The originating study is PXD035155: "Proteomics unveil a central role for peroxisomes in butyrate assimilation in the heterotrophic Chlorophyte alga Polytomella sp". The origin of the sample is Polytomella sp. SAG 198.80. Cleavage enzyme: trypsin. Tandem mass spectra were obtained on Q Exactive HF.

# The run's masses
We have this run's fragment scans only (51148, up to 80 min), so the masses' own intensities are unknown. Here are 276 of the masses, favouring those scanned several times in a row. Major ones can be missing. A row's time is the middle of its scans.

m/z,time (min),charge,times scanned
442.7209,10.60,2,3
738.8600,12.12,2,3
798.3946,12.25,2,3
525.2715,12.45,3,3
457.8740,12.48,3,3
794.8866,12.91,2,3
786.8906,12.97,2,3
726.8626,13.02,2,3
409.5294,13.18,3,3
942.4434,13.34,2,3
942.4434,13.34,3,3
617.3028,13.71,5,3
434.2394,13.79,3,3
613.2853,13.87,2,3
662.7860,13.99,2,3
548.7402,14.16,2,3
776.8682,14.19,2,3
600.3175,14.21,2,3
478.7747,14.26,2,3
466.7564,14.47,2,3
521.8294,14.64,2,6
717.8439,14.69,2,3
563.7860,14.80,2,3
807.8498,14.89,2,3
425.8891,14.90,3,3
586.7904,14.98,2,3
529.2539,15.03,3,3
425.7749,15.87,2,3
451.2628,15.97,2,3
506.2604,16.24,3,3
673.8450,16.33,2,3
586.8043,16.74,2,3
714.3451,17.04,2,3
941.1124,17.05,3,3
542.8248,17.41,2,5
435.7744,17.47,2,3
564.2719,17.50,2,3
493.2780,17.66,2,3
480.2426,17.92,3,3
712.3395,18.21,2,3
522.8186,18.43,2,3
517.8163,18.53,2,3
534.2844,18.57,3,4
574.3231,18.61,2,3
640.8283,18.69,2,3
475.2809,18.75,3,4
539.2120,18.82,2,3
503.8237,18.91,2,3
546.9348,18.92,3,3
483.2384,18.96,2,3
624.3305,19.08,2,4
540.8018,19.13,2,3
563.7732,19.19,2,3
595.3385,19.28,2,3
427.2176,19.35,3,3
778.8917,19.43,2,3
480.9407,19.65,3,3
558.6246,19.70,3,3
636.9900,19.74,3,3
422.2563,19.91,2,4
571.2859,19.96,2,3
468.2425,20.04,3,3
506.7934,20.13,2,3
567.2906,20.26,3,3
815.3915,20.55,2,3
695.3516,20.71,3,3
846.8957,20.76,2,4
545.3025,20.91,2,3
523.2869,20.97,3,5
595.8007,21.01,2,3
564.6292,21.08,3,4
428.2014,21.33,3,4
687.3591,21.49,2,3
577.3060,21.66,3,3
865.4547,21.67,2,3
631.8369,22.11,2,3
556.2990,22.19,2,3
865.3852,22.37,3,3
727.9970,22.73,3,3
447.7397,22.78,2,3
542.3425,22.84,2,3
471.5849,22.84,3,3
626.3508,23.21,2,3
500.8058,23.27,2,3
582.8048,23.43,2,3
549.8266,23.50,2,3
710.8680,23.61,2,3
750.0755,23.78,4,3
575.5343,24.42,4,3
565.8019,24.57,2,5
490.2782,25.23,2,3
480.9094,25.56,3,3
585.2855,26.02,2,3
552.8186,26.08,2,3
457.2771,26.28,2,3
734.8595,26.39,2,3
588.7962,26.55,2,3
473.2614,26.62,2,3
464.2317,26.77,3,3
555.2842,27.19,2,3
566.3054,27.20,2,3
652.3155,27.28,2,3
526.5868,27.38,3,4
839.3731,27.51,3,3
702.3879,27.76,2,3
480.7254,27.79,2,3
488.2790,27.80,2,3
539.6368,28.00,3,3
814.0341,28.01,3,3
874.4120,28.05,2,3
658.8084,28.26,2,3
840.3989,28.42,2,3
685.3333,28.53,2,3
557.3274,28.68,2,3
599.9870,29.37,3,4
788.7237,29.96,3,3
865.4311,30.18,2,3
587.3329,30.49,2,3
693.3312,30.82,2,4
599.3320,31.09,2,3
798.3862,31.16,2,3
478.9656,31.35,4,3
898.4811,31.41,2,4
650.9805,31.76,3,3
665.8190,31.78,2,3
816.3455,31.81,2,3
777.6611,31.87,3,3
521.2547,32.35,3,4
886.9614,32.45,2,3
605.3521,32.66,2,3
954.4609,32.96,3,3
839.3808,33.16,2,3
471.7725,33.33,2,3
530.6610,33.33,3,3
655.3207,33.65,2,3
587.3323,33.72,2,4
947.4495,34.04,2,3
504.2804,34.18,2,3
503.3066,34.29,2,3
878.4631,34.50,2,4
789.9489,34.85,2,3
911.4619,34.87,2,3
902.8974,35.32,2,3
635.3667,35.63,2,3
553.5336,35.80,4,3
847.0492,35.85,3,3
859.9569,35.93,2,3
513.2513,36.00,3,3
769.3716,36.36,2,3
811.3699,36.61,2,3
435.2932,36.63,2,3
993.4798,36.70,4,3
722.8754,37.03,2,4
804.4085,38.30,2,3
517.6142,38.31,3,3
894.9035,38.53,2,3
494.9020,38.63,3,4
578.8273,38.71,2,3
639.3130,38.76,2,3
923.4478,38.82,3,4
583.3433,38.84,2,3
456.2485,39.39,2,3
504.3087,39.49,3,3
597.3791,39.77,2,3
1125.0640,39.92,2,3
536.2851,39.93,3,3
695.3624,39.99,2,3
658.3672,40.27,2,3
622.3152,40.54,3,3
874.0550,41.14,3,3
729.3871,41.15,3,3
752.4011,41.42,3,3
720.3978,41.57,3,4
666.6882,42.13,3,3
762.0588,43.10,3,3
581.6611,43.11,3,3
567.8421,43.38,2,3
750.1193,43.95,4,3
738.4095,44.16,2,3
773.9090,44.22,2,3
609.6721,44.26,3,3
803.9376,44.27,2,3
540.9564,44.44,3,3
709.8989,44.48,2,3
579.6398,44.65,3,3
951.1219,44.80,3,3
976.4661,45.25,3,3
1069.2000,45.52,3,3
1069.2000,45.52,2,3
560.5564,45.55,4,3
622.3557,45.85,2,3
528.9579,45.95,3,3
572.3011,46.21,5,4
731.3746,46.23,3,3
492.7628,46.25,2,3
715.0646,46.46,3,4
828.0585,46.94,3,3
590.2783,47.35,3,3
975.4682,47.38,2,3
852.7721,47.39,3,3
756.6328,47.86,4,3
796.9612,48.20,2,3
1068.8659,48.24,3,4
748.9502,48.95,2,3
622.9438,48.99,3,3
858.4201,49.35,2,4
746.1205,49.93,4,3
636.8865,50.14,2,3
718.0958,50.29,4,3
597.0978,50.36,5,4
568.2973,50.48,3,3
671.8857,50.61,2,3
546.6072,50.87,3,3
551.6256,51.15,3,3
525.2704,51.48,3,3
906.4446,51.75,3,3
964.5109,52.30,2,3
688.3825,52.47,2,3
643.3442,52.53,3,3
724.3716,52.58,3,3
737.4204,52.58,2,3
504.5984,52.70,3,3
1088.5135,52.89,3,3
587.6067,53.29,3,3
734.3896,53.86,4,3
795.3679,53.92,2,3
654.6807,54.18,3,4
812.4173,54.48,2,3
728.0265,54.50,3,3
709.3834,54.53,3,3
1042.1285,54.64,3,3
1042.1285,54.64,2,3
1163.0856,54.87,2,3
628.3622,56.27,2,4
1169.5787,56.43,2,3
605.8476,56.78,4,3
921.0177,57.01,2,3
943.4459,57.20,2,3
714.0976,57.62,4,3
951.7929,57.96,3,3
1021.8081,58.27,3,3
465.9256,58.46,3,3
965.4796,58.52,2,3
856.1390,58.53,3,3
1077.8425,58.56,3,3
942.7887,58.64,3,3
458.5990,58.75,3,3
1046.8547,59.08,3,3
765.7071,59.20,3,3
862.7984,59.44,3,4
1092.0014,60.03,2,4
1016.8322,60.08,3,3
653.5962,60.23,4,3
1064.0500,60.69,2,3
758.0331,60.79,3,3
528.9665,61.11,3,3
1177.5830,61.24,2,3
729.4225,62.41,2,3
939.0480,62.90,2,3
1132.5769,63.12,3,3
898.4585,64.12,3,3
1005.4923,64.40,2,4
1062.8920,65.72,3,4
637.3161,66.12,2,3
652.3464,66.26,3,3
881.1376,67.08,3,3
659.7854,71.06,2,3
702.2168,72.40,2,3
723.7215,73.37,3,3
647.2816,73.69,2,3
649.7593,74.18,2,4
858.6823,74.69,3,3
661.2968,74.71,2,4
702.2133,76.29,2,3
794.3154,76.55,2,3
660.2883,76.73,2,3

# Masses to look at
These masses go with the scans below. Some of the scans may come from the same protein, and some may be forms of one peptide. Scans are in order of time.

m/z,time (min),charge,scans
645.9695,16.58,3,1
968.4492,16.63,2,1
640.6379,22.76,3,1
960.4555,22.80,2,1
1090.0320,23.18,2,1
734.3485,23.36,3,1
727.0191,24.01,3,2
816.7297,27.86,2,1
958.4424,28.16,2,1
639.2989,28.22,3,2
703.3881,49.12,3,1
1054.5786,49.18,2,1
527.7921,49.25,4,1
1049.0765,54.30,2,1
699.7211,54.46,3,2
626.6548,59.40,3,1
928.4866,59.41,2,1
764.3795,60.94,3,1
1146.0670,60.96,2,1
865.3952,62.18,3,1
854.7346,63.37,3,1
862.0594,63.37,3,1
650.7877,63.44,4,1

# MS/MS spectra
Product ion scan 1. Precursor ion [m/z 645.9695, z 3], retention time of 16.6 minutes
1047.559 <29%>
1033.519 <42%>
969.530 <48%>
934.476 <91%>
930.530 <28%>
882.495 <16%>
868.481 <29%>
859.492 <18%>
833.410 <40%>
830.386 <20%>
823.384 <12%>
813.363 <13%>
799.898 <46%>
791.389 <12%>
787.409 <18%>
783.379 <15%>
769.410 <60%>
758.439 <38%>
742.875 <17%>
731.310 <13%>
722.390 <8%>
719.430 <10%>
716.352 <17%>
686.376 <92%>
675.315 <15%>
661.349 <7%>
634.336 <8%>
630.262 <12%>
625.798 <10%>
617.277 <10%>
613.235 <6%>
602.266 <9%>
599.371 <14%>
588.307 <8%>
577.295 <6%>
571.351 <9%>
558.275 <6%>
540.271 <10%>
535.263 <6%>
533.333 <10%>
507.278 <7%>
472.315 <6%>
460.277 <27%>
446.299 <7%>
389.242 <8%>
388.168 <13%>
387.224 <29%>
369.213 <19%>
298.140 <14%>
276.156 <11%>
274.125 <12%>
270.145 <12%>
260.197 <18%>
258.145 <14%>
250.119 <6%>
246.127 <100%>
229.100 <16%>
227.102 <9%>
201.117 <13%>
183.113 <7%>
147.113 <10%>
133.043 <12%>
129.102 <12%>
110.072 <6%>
Assignments: y_1 (147.11); y_2 (276.16); y_3 (389.24); y_4 (460.28); y_6 (686.38); y_7 (833.41); y_9 (1033.52); b_2 (274.13); b_3 (388.17); y_1-H2O (129.10); y_2-H2O (258.15); y_7-CH4SO (769.41); y_8-CH4SO (868.48); y_9-CH4SO (969.53); y_14-NH3^2+ (823.38); a_1 (133.04); a_2 (246.13); internal PEA (298.14); internal PEALE (540.27); imm. H (110.07)
Assignment: C(cam)LNYTNHTVM(ox)PEALEK
ID confidence: 99%
Close rivals: none found

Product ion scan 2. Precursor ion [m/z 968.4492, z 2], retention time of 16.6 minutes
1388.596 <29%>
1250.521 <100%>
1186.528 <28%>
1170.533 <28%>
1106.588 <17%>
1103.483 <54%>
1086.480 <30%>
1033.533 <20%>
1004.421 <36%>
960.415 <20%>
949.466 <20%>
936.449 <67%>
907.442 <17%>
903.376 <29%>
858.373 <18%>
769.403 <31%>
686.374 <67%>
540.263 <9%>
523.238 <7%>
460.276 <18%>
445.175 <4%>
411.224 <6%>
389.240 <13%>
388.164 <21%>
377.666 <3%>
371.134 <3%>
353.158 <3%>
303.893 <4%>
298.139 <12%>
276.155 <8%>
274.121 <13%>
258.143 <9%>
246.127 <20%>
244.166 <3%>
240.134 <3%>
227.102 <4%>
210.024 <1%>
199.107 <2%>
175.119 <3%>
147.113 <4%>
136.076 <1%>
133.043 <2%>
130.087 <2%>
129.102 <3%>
The same neutral mass as scan 1, at another charge and at about the same time. The peaks in common include scan 1's b_2, b_3, y_1, y_2, y_3, y_4, y_6 and y_9.
Assignments: y_1 (147.11); y_2 (276.16); y_3 (389.24); y_4 (460.28); y_6 (686.37); y_9 (1033.53); b_2 (274.12); b_3 (388.16); b_7 (903.38); b_8 (1004.42); b_9 (1103.48); b_10 (1250.52); y_1-H2O (129.10); y_1-NH3 (130.09); y_2-H2O (258.14); y_7-CH4SO (769.40); y_10-CH4SO (1106.59); b_3-NH3 (371.13); b_9-NH3 (1086.48); b_10-CH4SO (1186.53); a_1 (133.04); a_2 (246.13); precursor-CH4SO^2+ (936.45); internal PE-CO (199.11); internal PE (227.10); internal PEA (298.14); internal TNH (353.16); internal PEAL (411.22); internal M(ox)PEA (445.18); internal PEALE (540.26); imm. Y (136.08)
Assignment: C(cam)LNYTNHTVM(ox)PEALEK
ID confidence: 99%
Close rivals: none found

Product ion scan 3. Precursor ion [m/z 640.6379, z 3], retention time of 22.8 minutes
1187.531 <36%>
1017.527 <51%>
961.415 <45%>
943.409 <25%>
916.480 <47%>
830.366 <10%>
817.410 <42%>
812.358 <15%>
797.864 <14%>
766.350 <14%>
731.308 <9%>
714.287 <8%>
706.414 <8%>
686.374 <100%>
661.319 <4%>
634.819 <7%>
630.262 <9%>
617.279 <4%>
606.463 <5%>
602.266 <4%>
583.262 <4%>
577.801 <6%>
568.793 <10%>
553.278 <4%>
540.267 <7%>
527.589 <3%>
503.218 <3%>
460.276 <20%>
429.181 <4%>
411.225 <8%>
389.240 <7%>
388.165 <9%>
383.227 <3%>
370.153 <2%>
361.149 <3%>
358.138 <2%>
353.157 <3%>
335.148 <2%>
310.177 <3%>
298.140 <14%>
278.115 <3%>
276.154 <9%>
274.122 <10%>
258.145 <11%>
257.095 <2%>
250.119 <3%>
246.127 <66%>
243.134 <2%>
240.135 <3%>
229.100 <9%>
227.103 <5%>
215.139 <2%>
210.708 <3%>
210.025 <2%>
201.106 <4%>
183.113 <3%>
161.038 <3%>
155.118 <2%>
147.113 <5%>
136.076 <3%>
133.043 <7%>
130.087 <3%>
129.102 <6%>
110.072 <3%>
Compared with scan 2, the neutral mass is about 15.99 Da lighter. Recurring here: scan 2's b_2, b_3, y_1, y_2, y_3, y_4 and y_6. Shifted by that mass: that scan's y_9 to 1017.53.
Assignments: y_1 (147.11); y_2 (276.15); y_3 (389.24); y_4 (460.28); y_6 (686.37); y_7 (817.41); y_8 (916.48); y_9 (1017.53); y_10^2+ (577.80); y_11^2+ (634.82); b_2 (274.12); b_3 (388.17); y_1-H2O (129.10); y_1-NH3 (130.09); y_2-H2O (258.15); y_10-H2O^2+ (568.79); b_3-H2O (370.15); a_1 (133.04); a_2 (246.13); internal MP-CO (201.11); internal LE-CO (215.14); internal PE (227.10); internal MP (229.10); internal LE (243.13); internal NY-CO (250.12); internal NY (278.12); internal PEA (298.14); internal TNH-H2O (335.15); internal TNH (353.16); internal PEAL (411.23); internal MPEA (429.18); internal PEALE (540.27); imm. H (110.07); imm. Y (136.08)
Assignment: C(cam)LNYTNHTVMPEALEK
ID confidence: 99%
Close rivals: none found

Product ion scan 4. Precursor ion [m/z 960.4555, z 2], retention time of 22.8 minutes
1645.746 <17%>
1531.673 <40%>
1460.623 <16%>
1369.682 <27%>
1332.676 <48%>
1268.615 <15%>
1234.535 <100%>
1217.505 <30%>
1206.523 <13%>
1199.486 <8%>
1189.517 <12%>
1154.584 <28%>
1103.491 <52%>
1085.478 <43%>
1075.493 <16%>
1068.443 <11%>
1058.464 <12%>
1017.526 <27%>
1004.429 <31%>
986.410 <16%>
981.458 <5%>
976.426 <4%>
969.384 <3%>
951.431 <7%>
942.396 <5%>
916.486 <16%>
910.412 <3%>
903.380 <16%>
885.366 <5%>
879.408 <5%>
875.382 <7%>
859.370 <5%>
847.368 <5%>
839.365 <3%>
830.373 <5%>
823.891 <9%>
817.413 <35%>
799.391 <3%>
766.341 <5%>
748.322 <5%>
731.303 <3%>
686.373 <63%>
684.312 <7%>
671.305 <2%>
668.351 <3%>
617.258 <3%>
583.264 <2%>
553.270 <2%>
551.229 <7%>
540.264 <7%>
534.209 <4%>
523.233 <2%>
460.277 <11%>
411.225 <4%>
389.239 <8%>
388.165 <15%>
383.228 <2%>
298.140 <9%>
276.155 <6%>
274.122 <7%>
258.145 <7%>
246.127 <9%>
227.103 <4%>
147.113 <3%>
The same neutral mass as scan 3, in a different charge state and at about the same time. Recurring here: scan 3's y_1, y_2, y_3, y_4, y_6, y_7, y_8 and y_9.
Assignments: y_1 (147.11); y_2 (276.16); y_3 (389.24); y_4 (460.28); y_6 (686.37); y_7 (817.41); y_8 (916.49); y_9 (1017.53); y_10 (1154.58); y_11 (1268.62); y_12 (1369.68); y_14^2+ (823.89); b_2 (274.12); b_3 (388.17); b_4 (551.23); b_7 (903.38); b_8 (1004.43); b_9 (1103.49); b_10 (1234.54); b_12 (1460.62); b_13 (1531.67); b_13^2+ (766.34); y_2-H2O (258.15); y_6-H2O (668.35); y_7-H2O (799.39); b_4-NH3 (534.21); b_7-H2O (885.37); b_8-H2O (986.41); b_9-H2O (1085.48); b_10-NH3 (1217.51); a_2 (246.13); a_4 (523.23); a_7 (875.38); a_8 (976.43); a_9 (1075.49); internal PE (227.10); internal PEA (298.14); internal PEAL (411.23); internal PEALE (540.26)
Assignment: C(cam)LNYTNHTVMPEALEK
ID confidence: 99%
Close rivals: none found

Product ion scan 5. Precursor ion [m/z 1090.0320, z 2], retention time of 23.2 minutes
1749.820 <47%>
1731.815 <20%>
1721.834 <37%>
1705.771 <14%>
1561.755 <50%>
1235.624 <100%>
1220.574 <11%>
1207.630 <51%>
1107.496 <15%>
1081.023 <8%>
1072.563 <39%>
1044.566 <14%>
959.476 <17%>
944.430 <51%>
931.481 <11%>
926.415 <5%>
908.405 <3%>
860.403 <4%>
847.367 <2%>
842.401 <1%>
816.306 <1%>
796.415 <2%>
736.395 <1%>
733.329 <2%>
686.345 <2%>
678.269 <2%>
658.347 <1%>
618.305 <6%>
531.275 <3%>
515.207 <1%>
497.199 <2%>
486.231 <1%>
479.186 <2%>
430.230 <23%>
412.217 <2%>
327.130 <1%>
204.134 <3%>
Assignments: y_2 (204.13); y_4 (430.23); y_5 (531.28); y_6 (618.31); y_7 (733.33); y_8 (847.37); y_9 (944.43); y_10 (1107.50); y_11 (1220.57); b_4 (486.23); b_6 (686.35); b_8 (860.40); b_9 (959.48); b_10 (1072.56); b_11 (1235.62); b_14 (1561.76); b_16 (1749.82); y_4-H2O (412.22); y_9-H2O (926.42); b_8-H2O (842.40); b_16-H2O (1731.82); a_6 (658.35); a_9 (931.48); a_10 (1044.57); a_11 (1207.63); a_16 (1721.83); precursor-H2O^2+ (1081.02); internal PND (327.13); internal PNDST (515.21)
Assignment: ERAESISSVLYPNDSTPEGK
ID confidence: 99%
Close rivals: none found

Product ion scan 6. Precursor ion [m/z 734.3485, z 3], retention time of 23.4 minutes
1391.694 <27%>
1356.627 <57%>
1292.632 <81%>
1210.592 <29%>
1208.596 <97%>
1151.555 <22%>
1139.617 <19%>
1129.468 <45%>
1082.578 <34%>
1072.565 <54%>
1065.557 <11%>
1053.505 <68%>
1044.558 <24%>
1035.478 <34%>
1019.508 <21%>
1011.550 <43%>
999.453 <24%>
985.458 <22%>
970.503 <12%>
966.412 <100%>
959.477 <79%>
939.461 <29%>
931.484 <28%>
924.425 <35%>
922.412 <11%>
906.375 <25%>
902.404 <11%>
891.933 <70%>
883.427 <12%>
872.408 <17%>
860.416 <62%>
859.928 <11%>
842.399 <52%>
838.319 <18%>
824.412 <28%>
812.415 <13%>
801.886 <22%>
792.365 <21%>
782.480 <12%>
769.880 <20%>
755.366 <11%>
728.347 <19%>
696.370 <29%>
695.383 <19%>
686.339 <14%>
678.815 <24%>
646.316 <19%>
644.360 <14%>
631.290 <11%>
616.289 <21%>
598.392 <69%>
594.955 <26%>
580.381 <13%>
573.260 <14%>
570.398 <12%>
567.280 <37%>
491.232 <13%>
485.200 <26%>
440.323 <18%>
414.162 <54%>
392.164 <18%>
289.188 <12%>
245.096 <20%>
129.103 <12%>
Assignments: y_9 (966.41); y_10 (1129.47); b_5 (573.26); b_6 (686.34); b_8 (860.42); b_9 (959.48); b_10 (1072.57); b_14^2+ (792.37); b_18^2+ (999.45); y_1-H2O (129.10); b_7-H2O (755.37); b_8-H2O (842.40); a_9 (931.48); a_10 (1044.56); precursor-H2O^3+ (728.35)
Assignment: ERAESISSVLYPNDSTPEGK, carrying a sodium ion in place of a proton (+21.982 Da) at an undetermined site
ID confidence: 40%
Close rivals: none found

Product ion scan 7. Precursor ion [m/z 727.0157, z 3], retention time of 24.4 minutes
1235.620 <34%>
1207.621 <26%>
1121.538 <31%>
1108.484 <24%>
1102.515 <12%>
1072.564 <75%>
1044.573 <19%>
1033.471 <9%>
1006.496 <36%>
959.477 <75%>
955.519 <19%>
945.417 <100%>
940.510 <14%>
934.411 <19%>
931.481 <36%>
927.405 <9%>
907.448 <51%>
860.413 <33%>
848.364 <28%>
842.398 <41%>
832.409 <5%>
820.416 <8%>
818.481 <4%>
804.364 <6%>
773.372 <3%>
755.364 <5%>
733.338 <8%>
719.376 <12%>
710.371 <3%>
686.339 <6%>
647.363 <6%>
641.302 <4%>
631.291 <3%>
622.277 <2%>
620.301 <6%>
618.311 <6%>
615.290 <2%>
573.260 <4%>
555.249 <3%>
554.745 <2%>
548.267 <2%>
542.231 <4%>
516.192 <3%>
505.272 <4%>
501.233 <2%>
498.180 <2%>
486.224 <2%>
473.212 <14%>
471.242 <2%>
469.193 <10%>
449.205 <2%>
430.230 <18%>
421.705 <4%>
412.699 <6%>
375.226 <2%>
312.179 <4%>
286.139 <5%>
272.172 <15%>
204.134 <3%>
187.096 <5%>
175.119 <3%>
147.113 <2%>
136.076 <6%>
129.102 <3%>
The same neutral mass as scan 5, in a different charge state. The peaks in common include scan 5's b_8, b_9, b_10, b_11, y_2, y_4, y_6 and y_7.
Assignments: y_1 (147.11); y_2 (204.13); y_4 (430.23); y_6 (618.31); y_7 (733.34); b_4 (486.22); b_5 (573.26); b_6 (686.34); b_7 (773.37); b_8 (860.41); b_9 (959.48); b_10 (1072.56); b_11 (1235.62); y_1-H2O (129.10); y_9-NH3 (927.41); b_5-H2O (555.25); b_7-H2O (755.36); b_8-H2O (842.40); b_8-H2O^2+ (421.71); b_9-H2O^2+ (471.24); a_9 (931.48); a_10 (1044.57); internal STP (286.14); imm. Y (136.08)
Assignment: ERAESISSVLYPNDSTPEGK
ID confidence: 90%
Close rivals: none found

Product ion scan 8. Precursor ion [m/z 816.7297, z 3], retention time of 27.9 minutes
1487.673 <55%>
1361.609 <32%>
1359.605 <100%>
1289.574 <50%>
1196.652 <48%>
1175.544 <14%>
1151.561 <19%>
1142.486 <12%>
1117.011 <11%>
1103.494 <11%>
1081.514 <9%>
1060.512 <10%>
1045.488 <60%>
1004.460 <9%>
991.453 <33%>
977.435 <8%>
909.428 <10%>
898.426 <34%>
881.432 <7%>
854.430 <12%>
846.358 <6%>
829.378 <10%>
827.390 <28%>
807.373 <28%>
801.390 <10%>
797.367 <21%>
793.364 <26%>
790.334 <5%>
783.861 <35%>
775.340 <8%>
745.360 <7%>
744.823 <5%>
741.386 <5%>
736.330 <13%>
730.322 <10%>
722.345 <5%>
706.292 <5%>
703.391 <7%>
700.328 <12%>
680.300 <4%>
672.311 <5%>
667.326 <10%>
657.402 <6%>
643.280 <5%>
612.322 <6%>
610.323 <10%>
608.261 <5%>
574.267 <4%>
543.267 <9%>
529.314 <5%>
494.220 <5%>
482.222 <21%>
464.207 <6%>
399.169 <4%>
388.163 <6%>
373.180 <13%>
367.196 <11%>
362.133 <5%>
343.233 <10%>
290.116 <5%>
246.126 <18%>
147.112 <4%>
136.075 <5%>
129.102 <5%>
Assignments: y_1 (147.11); y_3 (343.23); y_4 (529.31); y_5 (657.40); y_10 (1196.65); b_3 (388.16); b_9 (1103.49); y_1-H2O (129.10); a_2 (246.13); imm. Y (136.08)
Assignment: C(cam)LNYTNHTVM(ox)PEALEKWPVK as its M+2 isotope
ID confidence: 45%
Close rivals: C(cam)LNYTN(deam)HTVM(ox)PEALEKWPVK as its M+1 isotope, probability 30%
The 1 Da shift has two readings: isotope or deamidation.

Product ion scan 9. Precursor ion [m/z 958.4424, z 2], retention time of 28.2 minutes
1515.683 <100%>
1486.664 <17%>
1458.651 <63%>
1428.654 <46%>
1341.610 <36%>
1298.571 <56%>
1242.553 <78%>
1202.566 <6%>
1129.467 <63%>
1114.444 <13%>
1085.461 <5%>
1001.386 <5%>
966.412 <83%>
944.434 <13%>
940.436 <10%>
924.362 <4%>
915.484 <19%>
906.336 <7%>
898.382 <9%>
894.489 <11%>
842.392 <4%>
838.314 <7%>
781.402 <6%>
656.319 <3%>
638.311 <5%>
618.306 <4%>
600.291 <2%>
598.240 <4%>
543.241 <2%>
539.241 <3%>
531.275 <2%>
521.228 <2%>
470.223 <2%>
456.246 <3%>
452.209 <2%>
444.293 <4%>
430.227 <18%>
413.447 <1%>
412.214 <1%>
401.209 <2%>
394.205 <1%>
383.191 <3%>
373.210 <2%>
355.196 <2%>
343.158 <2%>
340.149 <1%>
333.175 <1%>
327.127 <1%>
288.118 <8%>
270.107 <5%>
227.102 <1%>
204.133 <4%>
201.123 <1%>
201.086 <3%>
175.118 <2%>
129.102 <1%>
Compared with scan 7, the neutral mass is about 263.16 Da lighter. Shared peaks include scan 7's y_2, y_4 and y_6.
Assignments: y_2 (204.13); y_3 (333.18); y_4 (430.23); y_5 (531.28); y_6 (618.31); y_9 (966.41); y_10 (1129.47); y_11 (1242.55); y_12 (1341.61); y_13 (1428.65); y_14 (1515.68); b_2 (201.09); b_3 (288.12); b_12 (1298.57); b_14 (1486.66); y_1-H2O (129.10); y_4-H2O (412.21); y_6-H2O (600.29); b_3-H2O (270.11); b_4-H2O (383.19); b_5-H2O (470.22); b_7-H2O (656.32); internal SI (201.12); internal PE (227.10)
Assignment: AESISSVLYPNDSTPEGK with a sodium ion in place of a proton (+21.982 Da); the site is not settled
ID confidence: 90%
Close rivals: none found

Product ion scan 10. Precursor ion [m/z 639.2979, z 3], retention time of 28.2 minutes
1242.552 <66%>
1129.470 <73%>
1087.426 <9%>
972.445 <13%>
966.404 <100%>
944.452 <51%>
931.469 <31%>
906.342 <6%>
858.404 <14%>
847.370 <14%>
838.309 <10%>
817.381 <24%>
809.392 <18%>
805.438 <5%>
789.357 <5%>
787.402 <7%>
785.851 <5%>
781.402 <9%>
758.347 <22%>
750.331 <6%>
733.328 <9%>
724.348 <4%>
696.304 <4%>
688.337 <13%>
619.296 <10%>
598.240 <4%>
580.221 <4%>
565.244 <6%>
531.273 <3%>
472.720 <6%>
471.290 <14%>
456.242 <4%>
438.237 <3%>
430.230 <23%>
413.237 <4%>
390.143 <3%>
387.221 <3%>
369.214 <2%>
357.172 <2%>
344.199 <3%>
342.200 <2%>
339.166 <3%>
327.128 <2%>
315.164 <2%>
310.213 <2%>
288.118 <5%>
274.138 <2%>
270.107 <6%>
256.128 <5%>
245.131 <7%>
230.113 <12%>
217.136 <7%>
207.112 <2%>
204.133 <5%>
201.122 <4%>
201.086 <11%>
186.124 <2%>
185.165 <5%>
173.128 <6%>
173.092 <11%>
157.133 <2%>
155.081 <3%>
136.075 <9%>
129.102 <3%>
The same neutral mass and time as scan 9, whose b_2, b_3, y_2, y_4, y_5, y_9, y_10 and y_11 are here too. So it is probably the same peptide, though this scan can't settle it alone.
Assignments: -
Assignment: no reliable match

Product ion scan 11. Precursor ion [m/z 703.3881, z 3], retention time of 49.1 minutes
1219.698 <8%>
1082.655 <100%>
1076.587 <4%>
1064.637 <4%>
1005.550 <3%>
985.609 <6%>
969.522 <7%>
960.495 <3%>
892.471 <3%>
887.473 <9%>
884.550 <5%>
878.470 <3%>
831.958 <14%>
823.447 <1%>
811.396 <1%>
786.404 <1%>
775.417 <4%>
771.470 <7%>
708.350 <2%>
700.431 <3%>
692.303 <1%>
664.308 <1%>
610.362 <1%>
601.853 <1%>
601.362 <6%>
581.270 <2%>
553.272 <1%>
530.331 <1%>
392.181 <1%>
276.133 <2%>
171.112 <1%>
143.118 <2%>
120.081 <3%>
Assignments: y_4 (530.33); y_5 (601.36); y_6 (700.43); y_7 (771.47); y_8 (884.55); y_9 (985.61); y_10 (1082.66); y_11 (1219.70); y_11^2+ (610.36); y_14^2+ (775.42); y_15^2+ (831.96); y_17^2+ (969.52); b_2 (171.11); y_10-H2O (1064.64); y_11-NH3^2+ (601.85); y_15-NH3^2+ (823.45); y_16-NH3^2+ (887.47); b_10-H2O^2+ (553.27); a_2 (143.12); internal FQ (276.13); imm. F (120.08)
Assignment: AVFQLNDTHPTIAVAELLR
ID confidence: 99%
Close rivals: none found

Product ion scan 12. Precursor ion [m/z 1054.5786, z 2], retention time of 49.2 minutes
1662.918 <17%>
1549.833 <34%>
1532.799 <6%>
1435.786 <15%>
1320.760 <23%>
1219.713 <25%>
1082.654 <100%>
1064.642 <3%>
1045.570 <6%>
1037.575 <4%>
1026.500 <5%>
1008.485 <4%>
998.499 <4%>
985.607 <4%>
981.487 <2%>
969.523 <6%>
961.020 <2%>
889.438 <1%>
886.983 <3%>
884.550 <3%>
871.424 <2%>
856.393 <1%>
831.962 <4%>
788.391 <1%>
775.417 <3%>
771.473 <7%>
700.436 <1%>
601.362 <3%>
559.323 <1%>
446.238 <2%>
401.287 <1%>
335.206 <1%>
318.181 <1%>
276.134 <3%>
The same neutral mass as scan 11, in a different charge state and at about the same time. Shared peaks include scan 11's y_7, y_8, y_9, y_10, y_11, y_14^2+, y_15^2+ and y_17^2+.
Assignments: y_3 (401.29); y_5 (601.36); y_6 (700.44); y_7 (771.47); y_8 (884.55); y_9 (985.61); y_10 (1082.65); y_11 (1219.71); y_12 (1320.76); y_13 (1435.79); y_14 (1549.83); y_14^2+ (775.42); y_15 (1662.92); y_15^2+ (831.96); y_17^2+ (969.52); b_3 (318.18); b_4 (446.24); b_5 (559.32); b_7 (788.39); b_8 (889.44); b_9 (1026.50); y_10-H2O (1064.64); y_14-NH3 (1532.80); y_16-H2O^2+ (886.98); y_17-NH3^2+ (961.02); b_8-H2O (871.42); b_9-H2O (1008.49); a_9 (998.50); precursor-H2O^2+ (1045.57); internal FQ (276.13)
Assignment: AVFQLNDTHPTIAVAELLR
ID confidence: 99%
Close rivals: none found

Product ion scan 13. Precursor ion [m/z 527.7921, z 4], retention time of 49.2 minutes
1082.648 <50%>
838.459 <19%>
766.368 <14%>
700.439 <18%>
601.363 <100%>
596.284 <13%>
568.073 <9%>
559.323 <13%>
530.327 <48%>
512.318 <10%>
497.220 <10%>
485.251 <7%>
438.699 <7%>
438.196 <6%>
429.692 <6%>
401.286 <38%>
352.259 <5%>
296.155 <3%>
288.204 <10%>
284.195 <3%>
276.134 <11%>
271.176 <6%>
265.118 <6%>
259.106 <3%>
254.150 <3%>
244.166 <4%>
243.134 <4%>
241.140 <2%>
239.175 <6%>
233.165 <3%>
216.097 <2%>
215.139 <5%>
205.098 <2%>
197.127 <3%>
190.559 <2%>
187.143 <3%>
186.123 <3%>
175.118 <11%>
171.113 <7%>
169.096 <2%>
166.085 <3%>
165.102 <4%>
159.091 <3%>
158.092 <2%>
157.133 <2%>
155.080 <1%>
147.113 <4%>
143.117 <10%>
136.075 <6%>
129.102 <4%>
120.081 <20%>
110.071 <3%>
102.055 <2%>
Same neutral mass as scan 11, in a different charge state and at about the same time. Shared peaks include scan 11's b_2, y_4, y_5, y_6 and y_10.
Assignments: y_1 (175.12); y_2 (288.20); y_3 (401.29); y_4 (530.33); y_5 (601.36); y_6 (700.44); y_10 (1082.65); b_2 (171.11); b_5 (559.32); y_1-NH3 (158.09); y_2-NH3 (271.18); y_4-H2O (512.32); a_2 (143.12); internal TI-CO (187.14); internal TI-H2O (197.13); internal TI (215.14); internal EL (243.13); internal FQ (276.13); internal IAV (284.20); imm. E (102.06); imm. H (110.07); imm. F (120.08)
Assignment: AVFQLNDTHPTIAVAELLR
ID confidence: 99%
Close rivals: none found

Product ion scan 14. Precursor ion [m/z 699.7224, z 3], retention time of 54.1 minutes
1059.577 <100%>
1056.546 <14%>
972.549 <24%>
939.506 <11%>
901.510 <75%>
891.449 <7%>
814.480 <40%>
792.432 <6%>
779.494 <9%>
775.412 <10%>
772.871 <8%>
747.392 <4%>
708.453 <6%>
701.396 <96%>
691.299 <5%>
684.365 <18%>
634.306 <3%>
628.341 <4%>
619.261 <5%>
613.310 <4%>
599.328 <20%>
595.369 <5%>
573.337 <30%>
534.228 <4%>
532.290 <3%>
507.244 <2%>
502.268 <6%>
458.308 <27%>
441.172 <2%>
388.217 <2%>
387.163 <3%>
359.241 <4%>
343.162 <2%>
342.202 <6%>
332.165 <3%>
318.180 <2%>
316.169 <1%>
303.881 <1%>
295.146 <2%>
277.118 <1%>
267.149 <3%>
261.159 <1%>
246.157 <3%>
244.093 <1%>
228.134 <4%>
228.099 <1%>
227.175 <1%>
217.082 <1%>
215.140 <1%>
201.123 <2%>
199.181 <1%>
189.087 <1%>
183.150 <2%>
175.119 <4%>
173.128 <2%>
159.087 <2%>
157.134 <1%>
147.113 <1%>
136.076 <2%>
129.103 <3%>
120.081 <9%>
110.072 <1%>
Assignments: y_1 (175.12); y_2 (246.16); y_3 (359.24); y_4 (458.31); y_5 (573.34); y_6 (701.40); y_7 (814.48); y_8 (901.51); y_9 (972.55); y_10 (1059.58); b_7 (939.51); y_6-NH3 (684.37); b_5-NH3 (628.34); b_6-NH3 (775.41); internal SI-CO (173.13); internal SI (201.12); internal QD (244.09); internal FF-CO (267.15); internal FF (295.15); internal QDV (343.16); internal KQQF (532.29); imm. F (120.08)
Assignment: LKQQFFFVSASIQDVLAR
ID confidence: 99%
Close rivals: none found

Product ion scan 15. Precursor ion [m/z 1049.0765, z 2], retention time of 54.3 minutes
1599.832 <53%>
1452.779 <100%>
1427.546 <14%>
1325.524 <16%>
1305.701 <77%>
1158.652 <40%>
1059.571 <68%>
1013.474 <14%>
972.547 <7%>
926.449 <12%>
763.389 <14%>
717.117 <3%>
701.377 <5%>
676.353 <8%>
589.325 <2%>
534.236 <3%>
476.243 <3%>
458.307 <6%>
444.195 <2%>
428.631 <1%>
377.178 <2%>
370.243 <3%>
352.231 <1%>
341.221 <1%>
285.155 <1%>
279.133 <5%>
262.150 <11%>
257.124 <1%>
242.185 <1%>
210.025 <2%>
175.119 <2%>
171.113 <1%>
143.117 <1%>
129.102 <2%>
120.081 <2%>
The same neutral mass as scan 14, in a different charge state and at about the same time. Shared peaks include that scan's y_1, y_4, y_9 and y_10.
Assignments: y_1 (175.12); y_4 (458.31); y_9 (972.55); y_10 (1059.57); y_11 (1158.65); y_12 (1305.70); y_13 (1452.78); y_14 (1599.83); b_2 (242.19); b_3 (370.24); b_3-H2O (352.23); internal QQ (257.12); imm. F (120.08)
Assignment: LKQQFFFVSASIQDVLAR
ID confidence: 99%
Close rivals: none found

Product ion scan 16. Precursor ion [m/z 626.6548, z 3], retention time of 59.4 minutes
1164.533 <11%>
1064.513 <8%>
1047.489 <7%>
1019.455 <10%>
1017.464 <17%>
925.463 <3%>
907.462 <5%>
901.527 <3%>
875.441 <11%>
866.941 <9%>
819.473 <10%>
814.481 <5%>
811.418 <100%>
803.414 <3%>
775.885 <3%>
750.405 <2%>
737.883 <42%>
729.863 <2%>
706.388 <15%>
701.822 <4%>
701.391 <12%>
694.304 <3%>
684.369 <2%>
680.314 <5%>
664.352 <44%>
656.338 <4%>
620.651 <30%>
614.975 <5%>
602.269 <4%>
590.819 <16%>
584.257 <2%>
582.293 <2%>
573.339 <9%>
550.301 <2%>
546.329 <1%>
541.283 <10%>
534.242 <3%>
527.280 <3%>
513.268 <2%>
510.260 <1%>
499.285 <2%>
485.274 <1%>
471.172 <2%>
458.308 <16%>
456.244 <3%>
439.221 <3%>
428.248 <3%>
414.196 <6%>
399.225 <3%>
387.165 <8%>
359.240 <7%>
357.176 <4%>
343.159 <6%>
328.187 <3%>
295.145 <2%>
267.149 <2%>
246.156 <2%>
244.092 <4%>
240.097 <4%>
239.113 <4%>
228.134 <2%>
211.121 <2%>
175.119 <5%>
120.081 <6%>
Assignments: -
Assignment: not identified

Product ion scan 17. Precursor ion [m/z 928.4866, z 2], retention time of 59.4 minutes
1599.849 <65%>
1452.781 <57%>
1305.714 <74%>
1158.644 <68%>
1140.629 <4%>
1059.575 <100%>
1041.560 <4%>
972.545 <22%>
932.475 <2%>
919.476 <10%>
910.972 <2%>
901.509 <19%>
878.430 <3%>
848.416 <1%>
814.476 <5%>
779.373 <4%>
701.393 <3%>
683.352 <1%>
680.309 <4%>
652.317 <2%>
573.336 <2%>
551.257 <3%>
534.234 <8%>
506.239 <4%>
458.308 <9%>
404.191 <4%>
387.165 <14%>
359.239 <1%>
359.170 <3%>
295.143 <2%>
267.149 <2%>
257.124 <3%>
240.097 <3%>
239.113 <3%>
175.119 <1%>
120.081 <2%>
Compared with scan 15, this peptide measures about 241.18 Da lighter. The peaks in common include scan 15's y_1, y_4, y_9, y_10, y_11, y_12, y_13 and y_14.
Assignments: y_1 (175.12); y_3 (359.24); y_4 (458.31); y_5 (573.34); y_6 (701.39); y_7 (814.48); y_8 (901.51); y_9 (972.55); y_10 (1059.58); y_11 (1158.64); y_12 (1305.71); y_13 (1452.78); y_14 (1599.85); b_2 (257.12); b_3 (404.19); b_4 (551.26); y_10-H2O (1041.56); y_11-H2O (1140.63); b_2-H2O (239.11); b_2-NH3 (240.10); b_3-NH3 (387.17); b_4-NH3 (534.23); precursor-H2O^2+ (919.48); internal FF-CO (267.15); internal FF (295.14); imm. F (120.08)
Assignment: QQFFFVSASIQDVLAR
ID confidence: 99%
Close rivals: none found

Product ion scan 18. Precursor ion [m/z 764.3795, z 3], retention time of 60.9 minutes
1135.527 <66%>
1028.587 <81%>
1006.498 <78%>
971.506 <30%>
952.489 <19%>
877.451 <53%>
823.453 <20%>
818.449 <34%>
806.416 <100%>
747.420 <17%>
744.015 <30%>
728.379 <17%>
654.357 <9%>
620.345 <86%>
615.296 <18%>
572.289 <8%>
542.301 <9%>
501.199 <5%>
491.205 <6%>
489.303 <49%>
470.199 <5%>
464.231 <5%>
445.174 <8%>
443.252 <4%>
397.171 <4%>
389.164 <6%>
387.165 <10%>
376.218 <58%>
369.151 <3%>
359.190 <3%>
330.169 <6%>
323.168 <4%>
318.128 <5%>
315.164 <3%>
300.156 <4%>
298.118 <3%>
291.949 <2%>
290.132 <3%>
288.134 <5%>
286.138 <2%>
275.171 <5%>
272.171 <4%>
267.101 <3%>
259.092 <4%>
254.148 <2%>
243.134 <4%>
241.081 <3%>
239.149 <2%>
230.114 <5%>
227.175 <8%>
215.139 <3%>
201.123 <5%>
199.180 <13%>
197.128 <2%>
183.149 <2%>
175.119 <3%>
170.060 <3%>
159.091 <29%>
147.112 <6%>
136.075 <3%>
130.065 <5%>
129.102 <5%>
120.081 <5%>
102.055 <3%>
Assignments: y_1 (147.11); y_2 (275.17); y_3 (376.22); y_4 (489.30); y_5 (620.35); y_6 (806.42); y_7 (877.45); y_8 (1006.50); y_9 (1135.53); b_2 (227.18); b_4 (443.25); b_7 (728.38); y_1-H2O (129.10); y_3-NH3 (359.19); b_8-H2O (823.45); b_9-H2O (952.49); a_2 (199.18); internal LT-H2O (197.13); internal LT (215.14); internal TQ (230.11); internal EE-H2O (241.08); internal LE (243.13); internal EE (259.09); internal VEG (286.14); internal WM-CO (290.13); internal EGL (300.16); internal WM (318.13); internal EAW (387.17); internal AWM (389.16); imm. E (102.06); imm. W (159.09)
Assignment: LLTDVEGLEWEEAWMITQK
ID confidence: 99%
Close rivals: none found

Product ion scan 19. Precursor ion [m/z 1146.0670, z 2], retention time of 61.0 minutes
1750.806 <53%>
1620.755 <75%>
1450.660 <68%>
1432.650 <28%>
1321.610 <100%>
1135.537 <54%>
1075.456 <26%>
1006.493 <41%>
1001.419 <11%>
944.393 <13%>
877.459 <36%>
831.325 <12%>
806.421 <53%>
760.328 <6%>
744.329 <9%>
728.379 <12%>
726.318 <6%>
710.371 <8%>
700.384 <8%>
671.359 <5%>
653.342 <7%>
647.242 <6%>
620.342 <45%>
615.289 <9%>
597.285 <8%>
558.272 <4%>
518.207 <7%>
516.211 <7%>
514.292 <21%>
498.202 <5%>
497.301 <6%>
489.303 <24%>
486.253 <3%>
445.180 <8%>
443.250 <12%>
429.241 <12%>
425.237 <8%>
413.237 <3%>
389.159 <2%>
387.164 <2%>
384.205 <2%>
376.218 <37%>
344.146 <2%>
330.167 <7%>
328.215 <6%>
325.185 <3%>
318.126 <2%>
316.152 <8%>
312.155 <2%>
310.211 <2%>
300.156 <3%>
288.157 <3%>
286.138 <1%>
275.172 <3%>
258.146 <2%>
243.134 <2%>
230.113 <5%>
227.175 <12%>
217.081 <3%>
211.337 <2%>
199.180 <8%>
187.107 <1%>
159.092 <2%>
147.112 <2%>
The same neutral mass as scan 18, at another charge and at about the same time. Recurring here: scan 18's y_2, y_3, y_4, y_5, y_6, y_7, y_8 and y_9.
Assignments: y_1 (147.11); y_2 (275.17); y_3 (376.22); y_4 (489.30); y_5 (620.34); y_6 (806.42); y_7 (877.46); y_8 (1006.49); y_9 (1135.54); y_10 (1321.61); y_11 (1450.66); y_13 (1620.76); b_2 (227.18); b_4 (443.25); b_6 (671.36); b_7 (728.38); y_2-NH3 (258.15); y_11-H2O (1432.65); b_3-H2O (310.21); b_4-H2O (425.24); b_6-H2O (653.34); b_7-H2O (710.37); a_2 (199.18); a_7 (700.38); internal TD (217.08); internal TQ (230.11); internal LE (243.13); internal VEG (286.14); internal EGL (300.16); internal LTD-H2O (312.16); internal WM (318.13); internal LTD (330.17); internal DVE (344.15); internal EAW (387.16); internal WEEA (516.21); internal EAWM (518.21); imm. W (159.09)
Assignment: LLTDVEGLEWEEAWMITQK
ID confidence: 99%
Close rivals: none found

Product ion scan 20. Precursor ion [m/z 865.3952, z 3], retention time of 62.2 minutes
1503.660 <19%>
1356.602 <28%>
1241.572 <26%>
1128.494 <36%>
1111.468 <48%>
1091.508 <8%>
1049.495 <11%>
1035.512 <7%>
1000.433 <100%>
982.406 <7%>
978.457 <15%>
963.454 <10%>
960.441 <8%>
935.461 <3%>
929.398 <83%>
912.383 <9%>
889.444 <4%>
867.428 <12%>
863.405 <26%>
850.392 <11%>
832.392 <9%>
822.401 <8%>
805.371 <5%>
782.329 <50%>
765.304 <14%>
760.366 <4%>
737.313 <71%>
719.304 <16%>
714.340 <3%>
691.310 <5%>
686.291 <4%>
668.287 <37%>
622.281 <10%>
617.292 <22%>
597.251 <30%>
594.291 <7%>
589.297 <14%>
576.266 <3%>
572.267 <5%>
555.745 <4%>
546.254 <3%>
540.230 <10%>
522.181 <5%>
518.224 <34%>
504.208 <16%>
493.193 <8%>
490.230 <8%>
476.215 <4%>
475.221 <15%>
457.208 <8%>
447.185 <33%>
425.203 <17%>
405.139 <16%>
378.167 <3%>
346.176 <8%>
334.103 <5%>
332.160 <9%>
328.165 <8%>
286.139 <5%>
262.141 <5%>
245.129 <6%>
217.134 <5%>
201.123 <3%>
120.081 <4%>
Assignments: y_2 (262.14); y_3 (425.20); y_4 (540.23); y_5 (597.25); y_6 (668.29); y_7 (782.33); y_8 (929.40); y_9 (1000.43); y_10 (1128.49); y_11 (1241.57); y_12 (1356.60); y_13 (1503.66); b_2 (332.16); b_3 (447.19); b_4 (518.22); b_5 (617.29); b_6 (714.34); b_9 (1091.51); y_7-NH3 (765.30); y_10-NH3 (1111.47); y_10-H2O^2+ (555.75); a_4 (490.23); a_5 (589.30); internal PF-CO (217.13); internal PF (245.13); internal DAV (286.14); internal PFT-H2O (328.17); internal W(diox)D (334.10); internal PFT (346.18); internal FTE (378.17); internal W(diox)DA (405.14); internal PFTE (475.22); internal TEFD (493.19); internal W(diox)DAV (504.21); internal PFTEF (622.28); internal PFTEFD (737.31); imm. F (120.08)
Assignment: LW(diox)DAVPFTEFDLQAFNAGDYDK
ID confidence: 90%
Close rivals: none found

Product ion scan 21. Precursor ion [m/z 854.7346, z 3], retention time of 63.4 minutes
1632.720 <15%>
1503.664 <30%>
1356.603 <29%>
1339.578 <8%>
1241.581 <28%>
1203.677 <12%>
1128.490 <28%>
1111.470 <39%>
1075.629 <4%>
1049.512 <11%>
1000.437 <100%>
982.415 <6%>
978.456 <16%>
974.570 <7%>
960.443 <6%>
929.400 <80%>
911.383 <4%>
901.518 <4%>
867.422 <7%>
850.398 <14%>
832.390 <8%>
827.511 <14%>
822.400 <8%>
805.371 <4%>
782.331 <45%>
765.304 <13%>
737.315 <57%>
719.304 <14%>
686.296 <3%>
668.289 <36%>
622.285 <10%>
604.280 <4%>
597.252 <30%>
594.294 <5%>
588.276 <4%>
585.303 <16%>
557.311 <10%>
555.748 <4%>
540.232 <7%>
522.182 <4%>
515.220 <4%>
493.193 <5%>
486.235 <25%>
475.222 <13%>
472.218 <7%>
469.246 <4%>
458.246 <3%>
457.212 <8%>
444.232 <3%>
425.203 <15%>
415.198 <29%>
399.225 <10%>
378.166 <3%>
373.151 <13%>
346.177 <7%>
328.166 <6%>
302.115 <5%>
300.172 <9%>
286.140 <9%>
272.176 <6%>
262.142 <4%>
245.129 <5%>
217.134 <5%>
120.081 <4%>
Compared with scan 20, the neutral mass is about 31.98 Da lighter. The peaks in common include scan 20's y_6, y_7, y_8, y_9, y_10, y_11, y_12 and y_13. Moved by the same mass: that scan's b_2 to 300.17, b_3 to 415.20, b_4 to 486.24, b_5 to 585.30.
Assignments: y_2 (262.14); y_3 (425.20); y_4 (540.23); y_5 (597.25); y_6 (668.29); y_7 (782.33); y_8 (929.40); y_9 (1000.44); y_10 (1128.49); y_11 (1241.58); y_12 (1356.60); y_13 (1503.66); y_14 (1632.72); b_2 (300.17); b_3 (415.20); b_4 (486.24); b_5 (585.30); y_7-NH3 (765.30); y_8-H2O (911.38); y_10-NH3 (1111.47); y_10-H2O^2+ (555.75); y_12-NH3 (1339.58); a_2 (272.18); a_5 (557.31); internal PF-CO (217.13); internal PF (245.13); internal DAV (286.14); internal WD (302.12); internal PFT-H2O (328.17); internal PFT (346.18); internal WDA (373.15); internal FTE (378.17); internal WDAV (472.22); internal PFTE (475.22); internal TEFD (493.19); internal PFTEF (622.29); internal PFTEFD (737.32); imm. F (120.08)
Assignment: LWDAVPFTEFDLQAFNAGDYDK
ID confidence: 99%
Close rivals: none found

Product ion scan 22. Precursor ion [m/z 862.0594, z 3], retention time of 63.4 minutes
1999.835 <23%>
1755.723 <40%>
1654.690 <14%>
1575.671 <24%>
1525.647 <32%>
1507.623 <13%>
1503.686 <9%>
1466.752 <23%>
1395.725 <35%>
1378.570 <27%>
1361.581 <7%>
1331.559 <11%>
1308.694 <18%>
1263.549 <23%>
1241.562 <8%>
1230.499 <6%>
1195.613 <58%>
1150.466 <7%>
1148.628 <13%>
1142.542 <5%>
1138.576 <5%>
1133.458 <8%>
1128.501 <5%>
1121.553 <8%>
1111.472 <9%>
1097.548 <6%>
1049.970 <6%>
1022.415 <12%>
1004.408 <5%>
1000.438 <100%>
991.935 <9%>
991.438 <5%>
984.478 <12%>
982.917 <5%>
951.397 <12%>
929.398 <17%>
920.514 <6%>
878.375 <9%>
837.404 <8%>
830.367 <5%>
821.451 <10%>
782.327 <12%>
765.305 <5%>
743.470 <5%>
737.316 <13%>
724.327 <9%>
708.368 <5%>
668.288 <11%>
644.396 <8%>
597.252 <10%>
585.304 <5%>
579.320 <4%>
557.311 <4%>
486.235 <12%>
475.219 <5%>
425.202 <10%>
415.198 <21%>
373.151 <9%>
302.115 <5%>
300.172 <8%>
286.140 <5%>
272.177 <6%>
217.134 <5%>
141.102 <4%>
Against scan 21, this peptide measures about 21.97 Da heavier. The peaks in common include scan 21's y_3, y_5, y_6, y_7, y_8, y_9, y_10 and y_11. Moved by the same mass: that scan's y_12 to 1378.57, y_13 to 1525.65, y_14 to 1654.69.
Assignments: y_3 (425.20); y_5 (597.25); y_6 (668.29); y_7 (782.33); y_8 (929.40); y_9 (1000.44); y_10 (1128.50); y_11 (1241.56); y_12 (1378.57); y_13 (1525.65); y_14 (1654.69); y_15 (1755.72); y_15^2+ (878.38); y_17 (1999.84); y_18^2+ (1049.97); b_2 (300.17); b_3 (415.20); b_4 (486.24); b_5 (585.30); y_7-NH3 (765.31); y_10-NH3 (1111.47); y_12-NH3 (1361.58); y_13-H2O (1507.62); y_17-H2O^2+ (991.44); y_17-NH3^2+ (991.94); a_2 (272.18); a_5 (557.31); internal DAV (286.14); internal WD (302.12); internal WDA (373.15); internal PFTE (475.22)
Assignment: LWDAVPFTEFDLQAFNAGDYDK plus a sodium ion in place of a proton (+21.982 Da), site not determined
ID confidence: 90%
Close rivals: none found

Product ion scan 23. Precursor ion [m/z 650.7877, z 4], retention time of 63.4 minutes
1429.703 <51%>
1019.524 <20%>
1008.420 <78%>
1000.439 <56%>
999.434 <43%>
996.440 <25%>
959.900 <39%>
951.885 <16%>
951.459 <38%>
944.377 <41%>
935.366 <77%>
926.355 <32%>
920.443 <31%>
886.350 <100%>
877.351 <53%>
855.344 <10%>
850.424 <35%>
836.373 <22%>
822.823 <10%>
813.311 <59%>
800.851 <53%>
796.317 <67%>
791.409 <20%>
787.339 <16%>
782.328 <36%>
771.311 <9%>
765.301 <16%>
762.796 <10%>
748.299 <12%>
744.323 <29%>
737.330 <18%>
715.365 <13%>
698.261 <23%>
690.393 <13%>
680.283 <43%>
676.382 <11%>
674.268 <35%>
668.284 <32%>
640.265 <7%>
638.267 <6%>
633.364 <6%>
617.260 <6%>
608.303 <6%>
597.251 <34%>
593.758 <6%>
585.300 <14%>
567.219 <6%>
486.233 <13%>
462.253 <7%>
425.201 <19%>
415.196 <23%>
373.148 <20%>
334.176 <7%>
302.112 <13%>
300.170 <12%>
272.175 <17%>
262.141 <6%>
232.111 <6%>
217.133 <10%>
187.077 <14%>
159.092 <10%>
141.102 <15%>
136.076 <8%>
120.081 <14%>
Compared with scan 21, this peptide measures about 37.94 Da heavier. Shared peaks include scan 21's b_4, b_5, y_2, y_3, y_5, y_6, y_7 and y_9.
Assignments: y_2 (262.14); y_3 (425.20); y_5 (597.25); y_6 (668.28); y_7 (782.33); y_9 (1000.44); y_13^2+ (771.31); y_15^2+ (886.35); y_16^2+ (959.90); y_17^2+ (1008.42); b_2 (300.17); b_3 (415.20); b_4 (486.23); b_5 (585.30); y_7-NH3 (765.30); y_13-NH3^2+ (762.80); y_15-H2O^2+ (877.35); a_2 (272.18); internal WD (302.11); internal WDA (373.15); imm. F (120.08); imm. Y (136.08); imm. W (159.09)
Assignment: LWDAVPFTEFDLQAFNAGDYDK and a calcium ion in place of two protons (+37.947 Da), position not fixed by the fragments
ID confidence: 90%
Close rivals: none found

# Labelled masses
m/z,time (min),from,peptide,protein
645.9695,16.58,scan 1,C(cam)LNYTNHTVM(ox)PEALEK,"Alpha-1,4 glucan phosphorylase (A0A7S0V133)"
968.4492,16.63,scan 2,C(cam)LNYTNHTVM(ox)PEALEK,"Alpha-1,4 glucan phosphorylase (A0A7S0V133)"
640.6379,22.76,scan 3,C(cam)LNYTNHTVMPEALEK,"Alpha-1,4 glucan phosphorylase (A0A7S0V133)"
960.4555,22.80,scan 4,C(cam)LNYTNHTVMPEALEK,"Alpha-1,4 glucan phosphorylase (A0A7S0V133)"
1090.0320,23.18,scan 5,ERAESISSVLYPNDSTPEGK,"Alpha-1,4 glucan phosphorylase (A0A7S0V133)"
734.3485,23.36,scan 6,"ERAESISSVLYPNDSTPEGK and a sodium ion in place of a proton (+21.982 Da), position not fixed by the fragments (only a guess)","Alpha-1,4 glucan phosphorylase (A0A7S0V133), if the peptide is right"
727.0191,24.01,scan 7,ERAESISSVLYPNDSTPEGK,"Alpha-1,4 glucan phosphorylase (A0A7S0V133)"
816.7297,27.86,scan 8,C(cam)LNYTNHTVM(ox)PEALEKWPVK as its M+2 isotope (only a guess),"Alpha-1,4 glucan phosphorylase (A0A7S0V133), if the peptide is right"
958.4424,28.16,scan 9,AESISSVLYPNDSTPEGK + a sodium ion in place of a proton (+21.982 Da) (site open),"Alpha-1,4 glucan phosphorylase (A0A7S0V133)"
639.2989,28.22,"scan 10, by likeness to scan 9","AESISSVLYPNDSTPEGK, carrying a sodium ion in place of a proton (+21.982 Da) at an undetermined site","Alpha-1,4 glucan phosphorylase (A0A7S0V133)"
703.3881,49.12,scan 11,AVFQLNDTHPTIAVAELLR,"Alpha-1,4 glucan phosphorylase (A0A7S0V133)"
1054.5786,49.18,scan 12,AVFQLNDTHPTIAVAELLR,"Alpha-1,4 glucan phosphorylase (A0A7S0V133)"
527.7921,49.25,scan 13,AVFQLNDTHPTIAVAELLR,"Alpha-1,4 glucan phosphorylase (A0A7S0V133)"
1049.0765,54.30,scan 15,LKQQFFFVSASIQDVLAR,"Alpha-1,4 glucan phosphorylase (A0A7S0V133)"
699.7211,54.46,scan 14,LKQQFFFVSASIQDVLAR,"Alpha-1,4 glucan phosphorylase (A0A7S0V133)"
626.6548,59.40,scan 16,unknown,-
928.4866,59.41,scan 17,QQFFFVSASIQDVLAR,"Alpha-1,4 glucan phosphorylase (A0A7S0V133)"
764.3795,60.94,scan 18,LLTDVEGLEWEEAWMITQK,"Alpha-1,4 glucan phosphorylase (A0A7S0V133)"
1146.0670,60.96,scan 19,LLTDVEGLEWEEAWMITQK,"Alpha-1,4 glucan phosphorylase (A0A7S0V133)"
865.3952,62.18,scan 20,LW(diox)DAVPFTEFDLQAFNAGDYDK,"Alpha-1,4 glucan phosphorylase (A0A7S0V133)"
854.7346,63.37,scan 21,LWDAVPFTEFDLQAFNAGDYDK,"Alpha-1,4 glucan phosphorylase (A0A7S0V133)"
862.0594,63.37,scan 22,"LWDAVPFTEFDLQAFNAGDYDK and a sodium ion in place of a proton (+21.982 Da), position not fixed by the fragments","Alpha-1,4 glucan phosphorylase (A0A7S0V133)"
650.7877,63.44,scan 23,LWDAVPFTEFDLQAFNAGDYDK with a calcium ion in place of two protons (+37.947 Da); the site is not settled,"Alpha-1,4 glucan phosphorylase (A0A7S0V133)"

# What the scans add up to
- Scans 1, 2, 3, 4, 5, 7, 9, 11, 12, 13, 14, 15, 17, 18, 19, 20, 21, 22 and 23: 8 peptides of Alpha-1,4 glucan phosphorylase (PPAR00522_LOCUS10682, A0A7S0V133, Polytomella parva). These scans cover residues 283-304, 310-329, 333-350 and 366-419 of its 879 residues. Scans 6 and 8 may belong here too.